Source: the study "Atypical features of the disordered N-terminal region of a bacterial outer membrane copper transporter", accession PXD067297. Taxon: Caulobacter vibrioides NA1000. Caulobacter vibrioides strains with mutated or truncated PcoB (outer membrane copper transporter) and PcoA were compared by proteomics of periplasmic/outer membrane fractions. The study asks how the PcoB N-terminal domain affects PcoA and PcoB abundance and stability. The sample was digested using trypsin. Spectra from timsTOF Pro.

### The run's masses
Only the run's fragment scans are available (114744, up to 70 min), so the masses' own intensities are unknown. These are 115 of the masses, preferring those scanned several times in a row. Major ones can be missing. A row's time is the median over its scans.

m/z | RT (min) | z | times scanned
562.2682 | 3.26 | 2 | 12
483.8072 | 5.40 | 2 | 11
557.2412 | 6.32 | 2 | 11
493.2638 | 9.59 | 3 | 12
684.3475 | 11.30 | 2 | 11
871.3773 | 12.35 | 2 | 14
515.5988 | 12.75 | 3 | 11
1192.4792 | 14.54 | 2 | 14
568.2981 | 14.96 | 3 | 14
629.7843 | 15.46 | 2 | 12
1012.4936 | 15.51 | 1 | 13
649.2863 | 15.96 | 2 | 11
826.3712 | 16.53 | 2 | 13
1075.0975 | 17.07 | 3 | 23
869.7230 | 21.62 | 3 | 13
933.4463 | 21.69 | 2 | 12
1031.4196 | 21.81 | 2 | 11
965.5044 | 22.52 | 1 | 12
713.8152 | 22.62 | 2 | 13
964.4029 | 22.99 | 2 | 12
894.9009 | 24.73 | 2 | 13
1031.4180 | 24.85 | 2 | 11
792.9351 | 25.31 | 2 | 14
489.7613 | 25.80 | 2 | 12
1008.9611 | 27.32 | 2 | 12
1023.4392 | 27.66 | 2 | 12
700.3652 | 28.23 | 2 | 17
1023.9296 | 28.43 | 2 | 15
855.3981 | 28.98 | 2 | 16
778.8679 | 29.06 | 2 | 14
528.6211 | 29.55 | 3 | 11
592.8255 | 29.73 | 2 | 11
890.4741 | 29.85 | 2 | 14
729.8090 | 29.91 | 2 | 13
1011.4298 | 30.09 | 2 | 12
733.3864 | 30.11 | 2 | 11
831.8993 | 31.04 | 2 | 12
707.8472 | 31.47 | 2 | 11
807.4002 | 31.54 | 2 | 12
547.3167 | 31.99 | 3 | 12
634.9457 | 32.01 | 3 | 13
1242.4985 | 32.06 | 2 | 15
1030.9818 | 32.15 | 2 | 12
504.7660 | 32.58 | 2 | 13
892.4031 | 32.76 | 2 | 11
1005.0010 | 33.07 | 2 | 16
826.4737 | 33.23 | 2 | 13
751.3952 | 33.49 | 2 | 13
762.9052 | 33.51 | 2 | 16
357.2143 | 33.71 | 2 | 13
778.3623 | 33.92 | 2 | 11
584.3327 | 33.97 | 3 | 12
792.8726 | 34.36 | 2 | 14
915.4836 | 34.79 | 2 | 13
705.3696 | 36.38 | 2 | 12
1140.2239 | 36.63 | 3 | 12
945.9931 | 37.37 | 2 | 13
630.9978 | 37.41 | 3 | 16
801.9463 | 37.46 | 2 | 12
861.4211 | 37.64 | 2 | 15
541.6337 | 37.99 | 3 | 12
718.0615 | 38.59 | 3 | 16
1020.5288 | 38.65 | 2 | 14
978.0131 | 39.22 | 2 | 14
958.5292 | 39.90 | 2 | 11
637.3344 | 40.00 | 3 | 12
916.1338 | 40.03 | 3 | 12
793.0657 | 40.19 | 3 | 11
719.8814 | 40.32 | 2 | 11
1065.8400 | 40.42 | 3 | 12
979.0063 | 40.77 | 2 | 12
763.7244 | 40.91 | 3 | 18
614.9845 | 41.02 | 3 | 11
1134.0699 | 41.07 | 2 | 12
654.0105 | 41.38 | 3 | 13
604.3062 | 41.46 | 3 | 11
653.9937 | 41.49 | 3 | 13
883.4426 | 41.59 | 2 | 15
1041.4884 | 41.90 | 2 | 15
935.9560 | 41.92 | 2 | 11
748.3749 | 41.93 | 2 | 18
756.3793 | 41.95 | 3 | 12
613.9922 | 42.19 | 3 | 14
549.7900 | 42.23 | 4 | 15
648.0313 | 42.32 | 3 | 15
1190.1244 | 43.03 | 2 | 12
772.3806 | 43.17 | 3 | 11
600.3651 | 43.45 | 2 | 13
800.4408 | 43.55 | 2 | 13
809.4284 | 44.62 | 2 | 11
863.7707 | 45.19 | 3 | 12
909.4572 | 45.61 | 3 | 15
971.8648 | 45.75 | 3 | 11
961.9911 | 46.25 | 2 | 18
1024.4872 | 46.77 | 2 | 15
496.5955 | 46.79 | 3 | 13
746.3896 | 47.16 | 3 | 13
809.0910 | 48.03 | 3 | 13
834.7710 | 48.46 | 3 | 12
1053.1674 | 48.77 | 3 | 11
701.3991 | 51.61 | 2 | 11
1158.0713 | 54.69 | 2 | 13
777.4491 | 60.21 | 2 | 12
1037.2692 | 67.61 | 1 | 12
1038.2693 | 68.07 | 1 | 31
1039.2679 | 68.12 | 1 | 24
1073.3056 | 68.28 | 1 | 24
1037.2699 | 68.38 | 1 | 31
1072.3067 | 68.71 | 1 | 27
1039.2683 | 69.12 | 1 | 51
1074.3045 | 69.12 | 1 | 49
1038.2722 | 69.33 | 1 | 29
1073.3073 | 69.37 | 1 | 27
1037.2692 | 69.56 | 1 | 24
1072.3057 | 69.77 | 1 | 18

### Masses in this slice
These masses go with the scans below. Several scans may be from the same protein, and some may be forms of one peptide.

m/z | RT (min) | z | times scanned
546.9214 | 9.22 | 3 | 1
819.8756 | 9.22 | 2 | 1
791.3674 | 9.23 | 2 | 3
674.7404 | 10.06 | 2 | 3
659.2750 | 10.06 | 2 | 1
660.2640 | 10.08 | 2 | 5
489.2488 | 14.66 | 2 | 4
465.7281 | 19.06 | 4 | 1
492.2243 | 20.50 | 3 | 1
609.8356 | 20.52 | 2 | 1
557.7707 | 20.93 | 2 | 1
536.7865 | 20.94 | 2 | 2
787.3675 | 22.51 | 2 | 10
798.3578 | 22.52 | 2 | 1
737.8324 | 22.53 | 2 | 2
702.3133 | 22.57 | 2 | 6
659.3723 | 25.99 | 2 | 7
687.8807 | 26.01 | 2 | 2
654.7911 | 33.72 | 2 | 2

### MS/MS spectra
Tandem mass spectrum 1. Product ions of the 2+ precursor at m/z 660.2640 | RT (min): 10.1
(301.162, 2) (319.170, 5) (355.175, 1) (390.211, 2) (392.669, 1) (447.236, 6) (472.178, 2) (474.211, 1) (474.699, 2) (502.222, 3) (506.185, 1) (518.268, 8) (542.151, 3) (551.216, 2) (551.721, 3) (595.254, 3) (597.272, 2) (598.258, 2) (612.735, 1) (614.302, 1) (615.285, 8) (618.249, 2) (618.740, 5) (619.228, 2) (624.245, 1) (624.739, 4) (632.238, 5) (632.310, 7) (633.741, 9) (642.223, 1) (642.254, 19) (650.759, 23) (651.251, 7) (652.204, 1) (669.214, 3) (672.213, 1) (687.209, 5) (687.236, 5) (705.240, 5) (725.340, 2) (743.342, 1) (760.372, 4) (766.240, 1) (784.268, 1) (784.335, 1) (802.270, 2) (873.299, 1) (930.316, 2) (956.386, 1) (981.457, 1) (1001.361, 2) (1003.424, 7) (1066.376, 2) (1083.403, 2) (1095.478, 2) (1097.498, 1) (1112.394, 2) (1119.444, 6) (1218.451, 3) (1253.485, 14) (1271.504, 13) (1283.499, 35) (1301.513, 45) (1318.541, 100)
Proposed sequence: EADGYQNAGASGR with an aluminium ion in place of three protons (+23.958 Da); the site is not settled
Probability correct: 90%
Assigned peaks: y3-H2O (301.16), y3 (319.17), y4 (390.21), y5 (447.24), y6 (518.27), b5-H2O (542.15), y11-H2O++ (551.22), y7-H2O (614.30), y7-NH3 (615.29), y7 (632.31), parent-H2O++ (651.25), y8-NH3 (743.34), y8 (760.37), b7 (802.27), b8 (873.30), b9 (930.32), b10 (1001.36), y11 (1119.44)

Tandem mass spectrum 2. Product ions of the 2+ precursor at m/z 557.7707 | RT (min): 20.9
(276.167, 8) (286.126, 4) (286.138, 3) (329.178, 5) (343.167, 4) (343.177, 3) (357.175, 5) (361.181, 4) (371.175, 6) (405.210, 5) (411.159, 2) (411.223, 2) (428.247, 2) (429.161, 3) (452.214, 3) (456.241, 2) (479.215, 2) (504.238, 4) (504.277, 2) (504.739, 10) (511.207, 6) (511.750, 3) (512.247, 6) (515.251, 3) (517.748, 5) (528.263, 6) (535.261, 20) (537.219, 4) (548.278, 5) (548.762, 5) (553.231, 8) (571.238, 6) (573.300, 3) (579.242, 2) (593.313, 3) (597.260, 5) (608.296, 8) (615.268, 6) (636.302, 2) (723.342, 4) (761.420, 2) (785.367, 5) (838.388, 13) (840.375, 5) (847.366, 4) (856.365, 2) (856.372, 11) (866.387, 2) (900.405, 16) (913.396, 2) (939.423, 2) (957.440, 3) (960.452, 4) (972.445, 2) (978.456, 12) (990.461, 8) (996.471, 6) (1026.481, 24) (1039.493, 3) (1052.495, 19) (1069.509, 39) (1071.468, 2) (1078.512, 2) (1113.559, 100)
Proposed sequence: LTDAVSVETR, carrying an aluminium ion in place of three protons (+23.958 Da) at an undetermined site
Probability correct: 40%
Assigned peaks: y2 (276.17), y3-H2O (411.16), y3 (429.16), y4-NH3 (511.21), parent-H2O++ (548.76), y5-H2O (597.26), y5 (615.27), y7 (785.37), y8 (900.41)

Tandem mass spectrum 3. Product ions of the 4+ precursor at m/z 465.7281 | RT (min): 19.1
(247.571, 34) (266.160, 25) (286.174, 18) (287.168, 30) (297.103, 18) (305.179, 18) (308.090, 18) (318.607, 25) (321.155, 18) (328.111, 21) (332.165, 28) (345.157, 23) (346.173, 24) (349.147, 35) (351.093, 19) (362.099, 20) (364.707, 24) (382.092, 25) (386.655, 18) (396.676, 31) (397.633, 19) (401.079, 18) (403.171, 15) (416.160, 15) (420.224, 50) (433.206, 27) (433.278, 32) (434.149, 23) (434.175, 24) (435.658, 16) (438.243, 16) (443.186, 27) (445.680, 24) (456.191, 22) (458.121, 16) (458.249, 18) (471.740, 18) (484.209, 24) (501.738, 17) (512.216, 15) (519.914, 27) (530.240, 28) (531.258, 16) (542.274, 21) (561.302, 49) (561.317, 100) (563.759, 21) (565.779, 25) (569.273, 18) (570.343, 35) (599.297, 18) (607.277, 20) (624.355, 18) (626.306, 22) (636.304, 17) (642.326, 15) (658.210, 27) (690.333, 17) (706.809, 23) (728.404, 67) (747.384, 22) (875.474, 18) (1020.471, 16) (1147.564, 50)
Proposed sequence: VAGGYYTTDGFSAHKTGK
Probability correct: 90%
Assigned peaks: y3-H2O (287.17), y3 (305.18), y7++ (364.71), y4 (433.28), y8++ (438.24), y11-H2O++ (565.78), y5 (570.34), y6-NH3 (624.36), y7 (728.40), y8 (875.47)

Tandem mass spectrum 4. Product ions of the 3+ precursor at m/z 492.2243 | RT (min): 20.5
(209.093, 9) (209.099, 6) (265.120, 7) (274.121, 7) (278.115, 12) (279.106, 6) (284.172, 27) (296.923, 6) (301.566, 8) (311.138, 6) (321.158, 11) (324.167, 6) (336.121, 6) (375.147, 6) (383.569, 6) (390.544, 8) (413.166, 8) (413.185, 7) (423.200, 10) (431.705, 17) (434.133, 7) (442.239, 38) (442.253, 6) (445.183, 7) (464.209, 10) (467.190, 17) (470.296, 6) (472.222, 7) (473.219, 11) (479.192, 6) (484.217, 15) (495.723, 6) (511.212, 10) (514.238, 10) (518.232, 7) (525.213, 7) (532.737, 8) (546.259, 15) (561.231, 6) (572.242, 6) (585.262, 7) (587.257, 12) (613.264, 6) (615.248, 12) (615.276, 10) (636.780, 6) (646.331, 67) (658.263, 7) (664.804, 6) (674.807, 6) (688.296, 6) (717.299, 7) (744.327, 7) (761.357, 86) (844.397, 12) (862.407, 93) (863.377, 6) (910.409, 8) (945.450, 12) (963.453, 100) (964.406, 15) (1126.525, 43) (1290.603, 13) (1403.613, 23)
Proposed sequence: AGGYYTTDGFSAHK
Probability correct: 99%
Assigned peaks: int(YT) (265.12), int(GGY) (278.12), y2 (284.17), y8-NH3++ (423.20), y8++ (431.71), y4 (442.24), y9-H2O++ (473.22), b6 (613.26), y11-NH3++ (636.78), y6 (646.33), y12-H2O++ (664.80), y7-NH3 (744.33), y7 (761.36), y8-H2O (844.40), y8 (862.41), y9-H2O (945.45), y9 (963.45), y10 (1126.53), y13 (1403.61)

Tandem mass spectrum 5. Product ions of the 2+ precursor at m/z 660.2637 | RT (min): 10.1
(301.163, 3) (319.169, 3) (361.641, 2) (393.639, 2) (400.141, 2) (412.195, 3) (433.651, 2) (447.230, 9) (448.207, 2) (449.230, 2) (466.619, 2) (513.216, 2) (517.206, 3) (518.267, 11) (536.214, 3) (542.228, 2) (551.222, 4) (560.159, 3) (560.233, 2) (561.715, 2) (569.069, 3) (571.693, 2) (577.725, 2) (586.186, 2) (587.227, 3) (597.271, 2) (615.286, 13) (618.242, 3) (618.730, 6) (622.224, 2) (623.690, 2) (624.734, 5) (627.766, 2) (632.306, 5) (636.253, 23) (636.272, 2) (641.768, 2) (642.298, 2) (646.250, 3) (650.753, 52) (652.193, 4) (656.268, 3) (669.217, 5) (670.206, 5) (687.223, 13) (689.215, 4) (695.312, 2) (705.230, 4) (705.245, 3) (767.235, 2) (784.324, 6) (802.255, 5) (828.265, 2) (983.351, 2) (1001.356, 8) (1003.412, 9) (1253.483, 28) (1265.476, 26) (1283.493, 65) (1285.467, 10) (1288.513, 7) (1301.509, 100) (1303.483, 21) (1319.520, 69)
Proposed sequence: EADGYQNAGASGR + an aluminium ion in place of three protons (+23.958 Da) (site open)
Probability correct: 40%
Assigned peaks: y3-H2O (301.16), y3 (319.17), y5 (447.23), y6 (518.27), b5 (560.16), y7-NH3 (615.29), y7 (632.31), b6-H2O (670.21), b7 (802.26), b10-H2O (983.35), b10 (1001.36), parent (1319.52)

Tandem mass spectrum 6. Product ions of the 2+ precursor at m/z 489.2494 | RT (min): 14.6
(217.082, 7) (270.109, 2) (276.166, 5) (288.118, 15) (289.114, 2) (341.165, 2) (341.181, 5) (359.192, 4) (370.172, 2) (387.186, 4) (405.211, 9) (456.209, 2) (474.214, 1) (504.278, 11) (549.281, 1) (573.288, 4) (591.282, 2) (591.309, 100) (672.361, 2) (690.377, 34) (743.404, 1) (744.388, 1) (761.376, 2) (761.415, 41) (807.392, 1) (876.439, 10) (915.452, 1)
Proposed sequence: TDAVSVETR
Probability correct: 99%
Assigned peaks: b2 (217.08), b3-H2O (270.11), y2 (276.17), b3 (288.12), a4 (359.19), b4 (387.19), y3 (405.21), b5-H2O (456.21), b5 (474.21), y4 (504.28), b6 (573.29), y5 (591.31), y6-H2O (672.36), y6 (690.38), y7-H2O (743.40), y7-NH3 (744.39), y7 (761.42), y8 (876.44)

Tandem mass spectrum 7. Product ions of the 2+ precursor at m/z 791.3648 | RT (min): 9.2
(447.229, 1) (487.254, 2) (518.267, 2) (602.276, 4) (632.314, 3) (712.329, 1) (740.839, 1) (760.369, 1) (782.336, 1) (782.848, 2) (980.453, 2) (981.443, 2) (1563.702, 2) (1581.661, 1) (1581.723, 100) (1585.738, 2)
Compared with scan 1, the neutral mass is about 262.20 Da heavier. Shared peaks include that scan's y5, y6, y7 and y8.
Proposed sequence: TGKEADGYQNAGASGR
Probability correct: 90%
Assigned peaks: y5 (447.23), b5 (487.25), y6 (518.27), b6 (602.28), y7 (632.31), y14++ (712.33), y15++ (740.84), y8 (760.37), parent-NH3++ (782.85), y10 (980.45), parent (1581.72)

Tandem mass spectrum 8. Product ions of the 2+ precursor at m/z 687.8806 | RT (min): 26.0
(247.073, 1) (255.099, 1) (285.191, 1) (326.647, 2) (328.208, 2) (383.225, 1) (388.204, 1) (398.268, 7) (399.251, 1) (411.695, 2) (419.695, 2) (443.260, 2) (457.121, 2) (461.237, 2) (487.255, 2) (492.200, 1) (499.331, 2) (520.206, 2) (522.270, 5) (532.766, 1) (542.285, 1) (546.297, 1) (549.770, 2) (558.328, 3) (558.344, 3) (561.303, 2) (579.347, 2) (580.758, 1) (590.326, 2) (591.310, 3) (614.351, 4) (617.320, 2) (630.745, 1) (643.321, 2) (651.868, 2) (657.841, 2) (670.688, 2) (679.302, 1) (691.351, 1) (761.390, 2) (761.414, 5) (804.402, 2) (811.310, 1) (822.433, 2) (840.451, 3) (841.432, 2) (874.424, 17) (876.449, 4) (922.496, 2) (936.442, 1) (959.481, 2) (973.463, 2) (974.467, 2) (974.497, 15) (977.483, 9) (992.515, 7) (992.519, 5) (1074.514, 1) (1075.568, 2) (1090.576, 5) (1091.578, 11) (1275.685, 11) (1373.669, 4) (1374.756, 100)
Compared with scan 6, the neutral mass is about 397.26 Da heavier. Recurring here: scan 6's y5, y7 and y8. Shifted by that mass: that scan's b2 to 614.35 (b5 here).
Proposed sequence: VK(cam)LTDAVSVETR
Probability correct: 85%
Assigned peaks: b2 (285.19), y4-NH3 (487.26), b4 (499.33), y5 (591.31), b5 (614.35), y7 (761.41), y8 (876.45), y9-H2O (959.48), y9 (977.48), y10 (1090.58), y11 (1275.69), parent (1374.76)

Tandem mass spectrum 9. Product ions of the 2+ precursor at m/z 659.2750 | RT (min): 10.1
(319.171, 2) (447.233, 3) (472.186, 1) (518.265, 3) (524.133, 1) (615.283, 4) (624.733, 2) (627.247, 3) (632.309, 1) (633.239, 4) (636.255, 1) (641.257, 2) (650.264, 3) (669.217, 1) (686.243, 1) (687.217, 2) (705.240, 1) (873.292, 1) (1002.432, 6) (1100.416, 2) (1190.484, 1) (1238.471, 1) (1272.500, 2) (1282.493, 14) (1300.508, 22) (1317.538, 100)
Proposed sequence: EADGYQNAGASGR plus a sodium ion in place of a proton (+21.982 Da), site not determined
Probability correct: 40%
Assigned peaks: y3 (319.17), y5 (447.23), y6 (518.27), y7-NH3 (615.28), y7 (632.31), parent-H2O++ (650.26), b6-NH3 (669.22), b6 (686.24), parent (1317.54)

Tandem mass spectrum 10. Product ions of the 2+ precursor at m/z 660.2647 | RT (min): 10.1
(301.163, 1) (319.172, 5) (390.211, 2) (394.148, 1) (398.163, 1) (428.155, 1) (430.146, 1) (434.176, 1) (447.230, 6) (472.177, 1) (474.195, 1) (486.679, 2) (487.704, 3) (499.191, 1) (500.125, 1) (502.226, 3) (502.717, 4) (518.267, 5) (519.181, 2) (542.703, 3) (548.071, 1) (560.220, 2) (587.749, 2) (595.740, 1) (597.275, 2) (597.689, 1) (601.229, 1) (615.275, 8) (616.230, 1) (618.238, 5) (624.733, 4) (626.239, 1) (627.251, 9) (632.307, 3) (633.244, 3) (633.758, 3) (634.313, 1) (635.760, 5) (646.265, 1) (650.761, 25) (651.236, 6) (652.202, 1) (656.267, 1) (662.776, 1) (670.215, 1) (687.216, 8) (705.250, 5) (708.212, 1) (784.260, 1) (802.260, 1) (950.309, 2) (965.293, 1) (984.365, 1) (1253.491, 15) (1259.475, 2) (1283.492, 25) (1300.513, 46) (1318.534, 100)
Proposed sequence: none found

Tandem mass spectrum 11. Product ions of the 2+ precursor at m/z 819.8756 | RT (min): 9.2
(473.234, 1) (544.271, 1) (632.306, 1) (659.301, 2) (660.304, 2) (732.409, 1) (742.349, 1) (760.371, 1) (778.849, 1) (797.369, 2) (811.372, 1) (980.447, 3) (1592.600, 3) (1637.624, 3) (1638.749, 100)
Proposed sequence: TGK(cam)EADGYQNAGASGR
Probability correct: 30%
Other candidates: (cam)-TGKEADGYQNAGASGR [5%]
Positional isomers that this scan does not fully resolve.
Assigned peaks, assuming the first: b4 (473.23), b5 (544.27), y7 (632.31), b6 (659.30), y8-H2O (742.35), y8 (760.37), parent-NH3++ (811.37), y10 (980.45), parent (1638.75)

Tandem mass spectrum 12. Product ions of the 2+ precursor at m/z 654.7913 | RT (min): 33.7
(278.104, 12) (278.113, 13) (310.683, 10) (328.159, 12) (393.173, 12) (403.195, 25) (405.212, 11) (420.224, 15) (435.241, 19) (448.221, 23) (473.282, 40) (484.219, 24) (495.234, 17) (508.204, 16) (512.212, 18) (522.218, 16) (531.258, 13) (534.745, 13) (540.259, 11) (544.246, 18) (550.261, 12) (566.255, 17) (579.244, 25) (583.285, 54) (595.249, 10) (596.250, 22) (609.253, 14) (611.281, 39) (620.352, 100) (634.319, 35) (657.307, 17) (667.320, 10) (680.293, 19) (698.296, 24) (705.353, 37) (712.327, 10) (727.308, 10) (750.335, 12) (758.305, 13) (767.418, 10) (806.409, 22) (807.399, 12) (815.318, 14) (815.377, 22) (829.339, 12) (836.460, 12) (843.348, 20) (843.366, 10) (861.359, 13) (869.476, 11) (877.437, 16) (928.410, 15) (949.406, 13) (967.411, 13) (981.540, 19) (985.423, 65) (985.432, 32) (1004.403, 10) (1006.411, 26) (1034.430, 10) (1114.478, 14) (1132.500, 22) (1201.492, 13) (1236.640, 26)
Proposed sequence: VAGGYYTTDGFSA
Probability correct: 99%
Assigned peaks: int(GGY) (278.11), a5 (420.22), b5 (448.22), y6-H2O (579.24), a6 (583.29), b6 (611.28), y7-H2O (680.29), y7 (698.30), b7 (712.33), y8-H2O (843.35), y8 (861.36), b9 (928.41), b10-H2O (967.41), b10 (985.42), y9-H2O (1006.41), b11-H2O (1114.48), b11 (1132.50)

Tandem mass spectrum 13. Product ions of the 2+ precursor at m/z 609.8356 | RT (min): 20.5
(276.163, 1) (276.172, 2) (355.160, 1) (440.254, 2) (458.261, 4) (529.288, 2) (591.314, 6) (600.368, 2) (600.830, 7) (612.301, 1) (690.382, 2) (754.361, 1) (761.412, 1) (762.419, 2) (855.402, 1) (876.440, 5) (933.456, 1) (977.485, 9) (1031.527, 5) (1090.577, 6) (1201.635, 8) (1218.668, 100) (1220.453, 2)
Compared with scan 8, this peptide measures about 156.09 Da lighter. Shared peaks include scan 8's y5, y7, y8, y9 and y10. Shifted by that mass: that scan's b5 to 458.26 (b4 here).
Proposed sequence: KLTDAVSVETR
Probability correct: 99%
Assigned peaks: y2 (276.16), b4-H2O (440.25), b4 (458.26), b5 (529.29), y5 (591.31), parent-H2O++ (600.83), y6 (690.38), y7 (761.41), y8 (876.44), y9 (977.49), y10 (1090.58), parent (1218.67)

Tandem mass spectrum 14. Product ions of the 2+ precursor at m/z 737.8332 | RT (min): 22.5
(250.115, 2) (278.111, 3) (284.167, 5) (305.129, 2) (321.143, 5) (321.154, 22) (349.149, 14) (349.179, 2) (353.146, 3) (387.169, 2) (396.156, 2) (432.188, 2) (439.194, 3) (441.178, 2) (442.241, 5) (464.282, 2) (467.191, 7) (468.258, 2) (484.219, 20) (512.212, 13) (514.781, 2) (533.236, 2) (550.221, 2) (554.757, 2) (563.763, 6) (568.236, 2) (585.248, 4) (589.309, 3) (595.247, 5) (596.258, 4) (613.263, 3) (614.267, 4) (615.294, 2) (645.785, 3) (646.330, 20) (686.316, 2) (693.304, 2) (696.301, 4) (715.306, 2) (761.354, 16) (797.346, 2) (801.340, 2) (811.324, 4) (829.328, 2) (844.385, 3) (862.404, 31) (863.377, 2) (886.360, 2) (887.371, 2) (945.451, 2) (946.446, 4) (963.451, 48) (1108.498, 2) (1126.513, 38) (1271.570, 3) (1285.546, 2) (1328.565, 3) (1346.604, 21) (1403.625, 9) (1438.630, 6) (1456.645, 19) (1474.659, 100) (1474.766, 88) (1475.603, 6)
The same neutral mass as scan 4, in a different charge state, but 2 min later. The peaks in common include that scan's y2, y4, y6, y7, y8, y9, y10 and y13.
Proposed sequence: AGGYYTTDGFSAHK
Probability correct: 99%
Assigned peaks: int(GGY) (278.11), y2 (284.17), a4 (321.15), b4 (349.15), int(GGYY) (441.18), y4 (442.24), a5 (484.22), b5 (512.21), y10-H2O++ (554.76), y10++ (563.76), y5 (589.31), b6-H2O (595.25), b6 (613.26), y6 (646.33), y13-H2O++ (693.30), b7-H2O (696.30), y7 (761.35), a8 (801.34), b8-H2O (811.32), b8 (829.33), y8-H2O (844.39), y8 (862.40), b9 (886.36), b9 M+1 (887.37), y9-H2O (945.45), y9 (963.45), y10-H2O (1108.50), y10 (1126.51), y11-H2O (1271.57), b13 (1328.57), y12 (1346.60), y13 (1403.63), parent (1474.66)

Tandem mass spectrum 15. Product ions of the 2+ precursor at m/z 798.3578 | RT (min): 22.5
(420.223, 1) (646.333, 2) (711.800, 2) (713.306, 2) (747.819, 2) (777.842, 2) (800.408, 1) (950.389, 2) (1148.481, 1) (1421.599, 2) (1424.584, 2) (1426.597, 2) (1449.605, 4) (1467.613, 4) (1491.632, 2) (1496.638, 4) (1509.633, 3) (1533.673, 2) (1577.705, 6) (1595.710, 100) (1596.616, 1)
Proposed sequence: VAGGYYTTDGFSAHK plus a sodium ion in place of a proton (+21.982 Da), site not determined
Probability correct: 40%
Assigned peaks: y6 (646.33), y13++ (713.31), b9 (950.39), b14 (1449.61), y14 (1496.64), parent (1595.71)

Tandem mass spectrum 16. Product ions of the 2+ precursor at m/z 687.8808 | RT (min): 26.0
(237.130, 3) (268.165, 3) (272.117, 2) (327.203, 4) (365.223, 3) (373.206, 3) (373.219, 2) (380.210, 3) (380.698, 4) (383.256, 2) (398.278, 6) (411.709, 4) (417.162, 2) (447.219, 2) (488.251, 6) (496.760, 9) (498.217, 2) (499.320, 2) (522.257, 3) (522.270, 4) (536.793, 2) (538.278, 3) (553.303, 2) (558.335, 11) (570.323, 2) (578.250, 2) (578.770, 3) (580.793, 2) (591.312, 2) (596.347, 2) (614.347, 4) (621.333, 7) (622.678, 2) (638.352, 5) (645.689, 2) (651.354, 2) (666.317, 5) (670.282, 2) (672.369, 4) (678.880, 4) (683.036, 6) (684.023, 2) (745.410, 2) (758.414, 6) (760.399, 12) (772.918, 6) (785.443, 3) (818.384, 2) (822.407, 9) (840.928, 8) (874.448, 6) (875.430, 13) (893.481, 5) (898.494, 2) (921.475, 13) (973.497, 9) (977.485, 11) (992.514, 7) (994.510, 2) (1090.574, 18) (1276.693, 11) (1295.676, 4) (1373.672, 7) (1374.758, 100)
Proposed sequence: VK(cam)LTDAVSVETR
Probability correct: 40%
Assigned peaks: b2-NH3 (268.17), b3 (398.28), b4 (499.32), y10-H2O++ (536.79), y5 (591.31), b5-H2O (596.35), b5 (614.35), y11++ (638.35), y6-H2O (672.37), parent-H2O++ (678.88), y9 (977.49), y10 (1090.57), parent (1374.76)

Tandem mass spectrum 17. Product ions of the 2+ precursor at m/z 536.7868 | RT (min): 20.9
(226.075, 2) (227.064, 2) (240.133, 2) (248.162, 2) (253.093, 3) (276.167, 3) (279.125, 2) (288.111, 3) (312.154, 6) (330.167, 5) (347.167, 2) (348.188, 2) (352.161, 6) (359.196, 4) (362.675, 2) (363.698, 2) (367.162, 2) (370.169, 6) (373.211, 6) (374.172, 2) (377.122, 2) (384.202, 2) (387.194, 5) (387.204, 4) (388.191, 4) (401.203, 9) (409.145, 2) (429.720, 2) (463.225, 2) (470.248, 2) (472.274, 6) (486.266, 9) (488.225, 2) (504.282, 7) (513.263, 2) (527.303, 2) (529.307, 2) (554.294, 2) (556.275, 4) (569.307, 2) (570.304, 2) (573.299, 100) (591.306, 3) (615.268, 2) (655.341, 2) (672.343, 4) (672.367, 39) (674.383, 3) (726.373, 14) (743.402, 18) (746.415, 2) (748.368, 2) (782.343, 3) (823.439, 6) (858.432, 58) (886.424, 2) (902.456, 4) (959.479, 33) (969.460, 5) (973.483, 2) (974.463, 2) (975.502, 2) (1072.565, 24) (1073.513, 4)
Proposed sequence: unknown

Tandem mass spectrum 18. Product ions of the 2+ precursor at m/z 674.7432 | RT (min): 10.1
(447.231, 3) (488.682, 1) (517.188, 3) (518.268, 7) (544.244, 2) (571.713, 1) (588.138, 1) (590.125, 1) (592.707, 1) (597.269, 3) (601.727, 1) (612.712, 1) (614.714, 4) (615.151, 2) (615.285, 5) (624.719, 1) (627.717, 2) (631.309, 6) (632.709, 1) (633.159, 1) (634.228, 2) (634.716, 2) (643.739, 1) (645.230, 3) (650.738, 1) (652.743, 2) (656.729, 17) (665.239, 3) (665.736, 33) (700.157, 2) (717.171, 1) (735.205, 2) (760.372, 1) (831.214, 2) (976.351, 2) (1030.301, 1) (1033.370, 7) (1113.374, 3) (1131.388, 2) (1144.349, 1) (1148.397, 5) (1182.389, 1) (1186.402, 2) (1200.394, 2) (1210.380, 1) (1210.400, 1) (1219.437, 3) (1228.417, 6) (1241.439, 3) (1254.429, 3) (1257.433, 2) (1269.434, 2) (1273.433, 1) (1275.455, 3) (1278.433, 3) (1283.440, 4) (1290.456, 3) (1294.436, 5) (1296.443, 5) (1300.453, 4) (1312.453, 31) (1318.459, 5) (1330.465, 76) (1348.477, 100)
Proposed sequence: unknown

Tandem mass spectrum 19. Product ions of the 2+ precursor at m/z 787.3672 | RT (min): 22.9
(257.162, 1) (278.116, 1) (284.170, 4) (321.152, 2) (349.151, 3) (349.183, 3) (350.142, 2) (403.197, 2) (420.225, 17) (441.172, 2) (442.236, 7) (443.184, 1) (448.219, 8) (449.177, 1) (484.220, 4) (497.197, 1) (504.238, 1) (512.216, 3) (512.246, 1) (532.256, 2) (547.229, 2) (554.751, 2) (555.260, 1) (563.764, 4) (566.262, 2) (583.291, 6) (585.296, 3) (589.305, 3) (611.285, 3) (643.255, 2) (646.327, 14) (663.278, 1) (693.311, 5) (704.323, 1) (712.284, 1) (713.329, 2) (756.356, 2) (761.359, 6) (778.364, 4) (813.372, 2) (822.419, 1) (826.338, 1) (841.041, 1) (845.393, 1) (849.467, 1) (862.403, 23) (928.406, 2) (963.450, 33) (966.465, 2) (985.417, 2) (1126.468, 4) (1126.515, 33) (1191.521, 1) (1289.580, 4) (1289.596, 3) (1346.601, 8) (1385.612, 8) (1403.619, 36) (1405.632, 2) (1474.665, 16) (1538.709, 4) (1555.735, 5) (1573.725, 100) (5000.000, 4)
Against scan 14, the neutral mass is about 99.07 Da heavier. Recurring here: scan 14's y6, y7, y8, y9, y10, y10++, y12 and y13. Shifted by that mass: that scan's b4 to 448.22 (b5 here), b5 to 611.29 (b6 here), b8 to 928.41 (b9 here), b9 to 985.42 (b10 here).
Proposed sequence: VAGGYYTTDGFSAHK
Probability correct: 99%
Assigned peaks: y2 (284.17), int(AGGY) (349.15), a5 (420.23), y4 (442.24), b5 (448.22), y10-H2O++ (554.75), y10++ (563.76), a6 (583.29), y5 (589.31), b6 (611.29), y6 (646.33), y13-H2O++ (693.31), y7 (761.36), parent-H2O++ (778.36), b8 (813.37), y8-NH3 (845.39), y8 (862.40), b9 (928.41), y9 (963.45), b10 (985.42), y10 (1126.52), y11 (1289.58), y12 (1346.60), y13-H2O (1385.61), y13 (1403.62), y14 (1474.67), parent (1573.73)

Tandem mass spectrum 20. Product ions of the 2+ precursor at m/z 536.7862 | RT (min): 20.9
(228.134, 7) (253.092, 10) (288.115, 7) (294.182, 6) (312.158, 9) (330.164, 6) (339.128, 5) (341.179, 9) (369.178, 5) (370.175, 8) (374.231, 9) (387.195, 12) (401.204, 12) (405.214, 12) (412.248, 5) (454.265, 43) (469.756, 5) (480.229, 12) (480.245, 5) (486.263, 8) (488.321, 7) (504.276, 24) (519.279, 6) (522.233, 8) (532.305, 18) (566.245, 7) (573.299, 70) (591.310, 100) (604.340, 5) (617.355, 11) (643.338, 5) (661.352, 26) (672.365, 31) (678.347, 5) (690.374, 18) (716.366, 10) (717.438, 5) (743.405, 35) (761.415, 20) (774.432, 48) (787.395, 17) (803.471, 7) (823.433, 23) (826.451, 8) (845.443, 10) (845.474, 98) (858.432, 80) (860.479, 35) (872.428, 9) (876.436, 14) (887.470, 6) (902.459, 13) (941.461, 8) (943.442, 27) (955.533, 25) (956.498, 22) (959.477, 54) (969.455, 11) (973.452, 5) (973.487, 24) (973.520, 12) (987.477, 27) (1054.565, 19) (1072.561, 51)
Proposed sequence: no reliable match

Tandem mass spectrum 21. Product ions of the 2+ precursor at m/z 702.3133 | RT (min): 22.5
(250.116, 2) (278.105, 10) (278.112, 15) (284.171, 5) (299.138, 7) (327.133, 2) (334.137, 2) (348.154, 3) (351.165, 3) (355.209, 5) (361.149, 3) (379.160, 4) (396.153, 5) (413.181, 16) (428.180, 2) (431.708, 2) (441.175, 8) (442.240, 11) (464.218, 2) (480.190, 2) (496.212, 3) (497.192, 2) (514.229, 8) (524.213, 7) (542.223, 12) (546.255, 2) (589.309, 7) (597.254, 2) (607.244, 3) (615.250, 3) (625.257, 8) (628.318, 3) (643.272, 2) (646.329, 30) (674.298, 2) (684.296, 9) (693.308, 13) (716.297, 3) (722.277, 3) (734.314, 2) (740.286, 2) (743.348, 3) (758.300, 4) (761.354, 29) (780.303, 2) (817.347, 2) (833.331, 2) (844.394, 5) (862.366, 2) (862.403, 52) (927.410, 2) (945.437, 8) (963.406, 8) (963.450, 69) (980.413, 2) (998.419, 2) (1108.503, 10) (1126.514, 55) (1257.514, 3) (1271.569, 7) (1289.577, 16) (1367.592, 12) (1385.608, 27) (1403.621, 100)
Against scan 4, this peptide measures about 71.04 Da lighter. The peaks in common include scan 4's y2, y4, y6, y7, y8, y8++, y9 and y10. Moved by the same mass: scan 4's b6 to 542.22 (b5 here).
Proposed sequence: GGYYTTDGFSAHK
Probability correct: 99%
Assigned peaks: a3 (250.12), b3 (278.11), y2 (284.17), int(YY-CO) (299.14), int(YY) (327.13), y3 (355.21), a4 (413.18), int(YYT) (428.18), y8++ (431.71), b4 (441.18), y4 (442.24), a5 (514.23), b5-H2O (524.21), b5 (542.22), y5 (589.31), b6-H2O (625.26), y6-H2O (628.32), b6 (643.27), y6 (646.33), parent-H2O++ (693.31), b7-H2O (740.29), y7-H2O (743.35), b7 (758.30), y7 (761.35), y8-H2O (844.39), y8 (862.40), y9-H2O (945.44), y9 (963.45), y10-H2O (1108.50), y10 (1126.51), b12 (1257.51), y11-H2O (1271.57), y11 (1289.58), parent (1403.62)

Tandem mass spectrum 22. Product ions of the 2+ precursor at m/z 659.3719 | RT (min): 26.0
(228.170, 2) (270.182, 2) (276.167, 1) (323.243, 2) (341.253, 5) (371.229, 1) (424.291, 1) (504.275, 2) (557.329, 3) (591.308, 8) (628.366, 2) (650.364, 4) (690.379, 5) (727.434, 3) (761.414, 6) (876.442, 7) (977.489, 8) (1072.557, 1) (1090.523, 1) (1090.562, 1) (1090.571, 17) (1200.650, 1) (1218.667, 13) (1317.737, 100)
Against scan 8, the neutral mass is about 57.02 Da lighter. Shared peaks include that scan's y5, y7, y8, y9 and y10. Moved by the same mass: that scan's b2 to 228.17, b5 to 557.33, y11 to 1218.67.
Proposed sequence: VKLTDAVSVETR
Probability correct: 99%
Assigned peaks: b2 (228.17), y2 (276.17), b3-H2O (323.24), b3 (341.25), b4-H2O (424.29), y4 (504.28), b5 (557.33), y5 (591.31), b6 (628.37), parent-H2O++ (650.36), y6 (690.38), b7 (727.43), y7 (761.41), y8 (876.44), y9 (977.49), y10-H2O (1072.56), y10 (1090.57), y11-H2O (1200.65), y11 (1218.67), parent (1317.74)

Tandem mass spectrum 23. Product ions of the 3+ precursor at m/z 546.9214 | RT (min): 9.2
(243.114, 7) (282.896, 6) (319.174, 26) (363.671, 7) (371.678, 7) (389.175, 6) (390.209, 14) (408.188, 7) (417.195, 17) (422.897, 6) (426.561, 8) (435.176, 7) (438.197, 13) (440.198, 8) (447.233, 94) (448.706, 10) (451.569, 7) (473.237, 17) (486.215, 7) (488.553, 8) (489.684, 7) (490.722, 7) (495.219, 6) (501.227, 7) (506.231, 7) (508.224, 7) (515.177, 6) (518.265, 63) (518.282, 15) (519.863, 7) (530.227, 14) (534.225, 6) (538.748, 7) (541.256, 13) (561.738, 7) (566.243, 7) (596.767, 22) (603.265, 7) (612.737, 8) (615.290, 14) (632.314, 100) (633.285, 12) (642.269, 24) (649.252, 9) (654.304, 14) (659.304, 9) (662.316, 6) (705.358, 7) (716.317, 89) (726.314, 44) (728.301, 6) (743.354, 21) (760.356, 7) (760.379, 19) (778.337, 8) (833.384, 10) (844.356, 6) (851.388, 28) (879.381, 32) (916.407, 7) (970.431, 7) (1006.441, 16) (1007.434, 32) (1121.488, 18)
Compared with scan 7, the neutral mass is about 57.03 Da heavier. Recurring here: that scan's y5, y6, y7 and y8. Shifted by that mass: that scan's b6 to 659.30.
Proposed sequence: TGK(cam)EADGYQNAGASGR
Probability correct: 65%
Other candidates: (cam)-TGKEADGYQNAGASGR [5%]
Positional isomers that this scan does not fully resolve.
Assigned peaks, assuming the first: y3 (319.17), y8-H2O++ (371.68), y4 (390.21), b8++ (440.20), y5 (447.23), b4 (473.24), y10++ (490.72), b9-H2O++ (495.22), y6 (518.27), parent-NH3+++ (541.26), b11++ (596.77), y7-NH3 (615.29), y7 (632.31), b6-NH3 (642.27), b6 (659.30), b7 (716.32), y8-NH3 (743.35), y15-H2O++ (760.36), y8 (760.38), a8 (851.39), b8 (879.38), b9 (1007.43), b10 (1121.49)

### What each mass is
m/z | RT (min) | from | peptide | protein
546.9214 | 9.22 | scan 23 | TGK(cam)EADGYQNAGASGR (uncertain) | Vitamin B12 receptor (A0A0H3C7I0), if the peptide is right
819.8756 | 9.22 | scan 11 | TGK(cam)EADGYQNAGASGR (only a guess) | Vitamin B12 receptor (A0A0H3C7I0), if the peptide is right
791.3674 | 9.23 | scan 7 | TGKEADGYQNAGASGR | Vitamin B12 receptor (A0A0H3C7I0)
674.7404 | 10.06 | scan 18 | unknown | -
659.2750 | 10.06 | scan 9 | EADGYQNAGASGR plus a sodium ion in place of a proton (+21.982 Da), site not determined (only a guess) | Vitamin B12 receptor (A0A0H3C7I0), if the peptide is right
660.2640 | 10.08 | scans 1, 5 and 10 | EADGYQNAGASGR + an aluminium ion in place of three protons (+23.958 Da) (site open) | Vitamin B12 receptor (A0A0H3C7I0)
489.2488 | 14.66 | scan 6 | TDAVSVETR | Vitamin B12 receptor (A0A0H3C7I0)
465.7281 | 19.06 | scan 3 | VAGGYYTTDGFSAHKTGK | Vitamin B12 receptor (A0A0H3C7I0)
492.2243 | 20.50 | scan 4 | AGGYYTTDGFSAHK | Vitamin B12 receptor (A0A0H3C7I0)
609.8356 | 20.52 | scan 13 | KLTDAVSVETR | Vitamin B12 receptor (A0A0H3C7I0)
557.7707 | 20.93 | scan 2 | LTDAVSVETR with an aluminium ion in place of three protons (+23.958 Da); the site is not settled (only a guess) | Vitamin B12 receptor (A0A0H3C7I0), if the peptide is right
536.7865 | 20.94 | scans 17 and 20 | unknown | -
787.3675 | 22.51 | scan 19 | VAGGYYTTDGFSAHK | Vitamin B12 receptor (A0A0H3C7I0)
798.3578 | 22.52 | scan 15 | VAGGYYTTDGFSAHK plus a sodium ion in place of a proton (+21.982 Da), site not determined (only a guess) | Vitamin B12 receptor (A0A0H3C7I0), if the peptide is right
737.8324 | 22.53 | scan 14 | AGGYYTTDGFSAHK | Vitamin B12 receptor (A0A0H3C7I0)
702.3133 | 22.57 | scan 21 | GGYYTTDGFSAHK | Vitamin B12 receptor (A0A0H3C7I0)
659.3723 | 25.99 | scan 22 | VKLTDAVSVETR | Vitamin B12 receptor (A0A0H3C7I0)
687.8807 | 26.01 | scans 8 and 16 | VK(cam)LTDAVSVETR | Vitamin B12 receptor (A0A0H3C7I0)
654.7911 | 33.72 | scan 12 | VAGGYYTTDGFSA | Vitamin B12 receptor (A0A0H3C7I0)

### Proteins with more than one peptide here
- Scans 1, 3, 4, 6, 7, 8, 12, 13, 14, 19, 21 and 22: 10 peptides of Vitamin B12 receptor (CCNA_01826, A0A0H3C7I0). These scans cover residues 206-236 and 239-250 of its 650 residues. Scans 2, 5, 9, 11, 15, 16 and 23 may belong here too.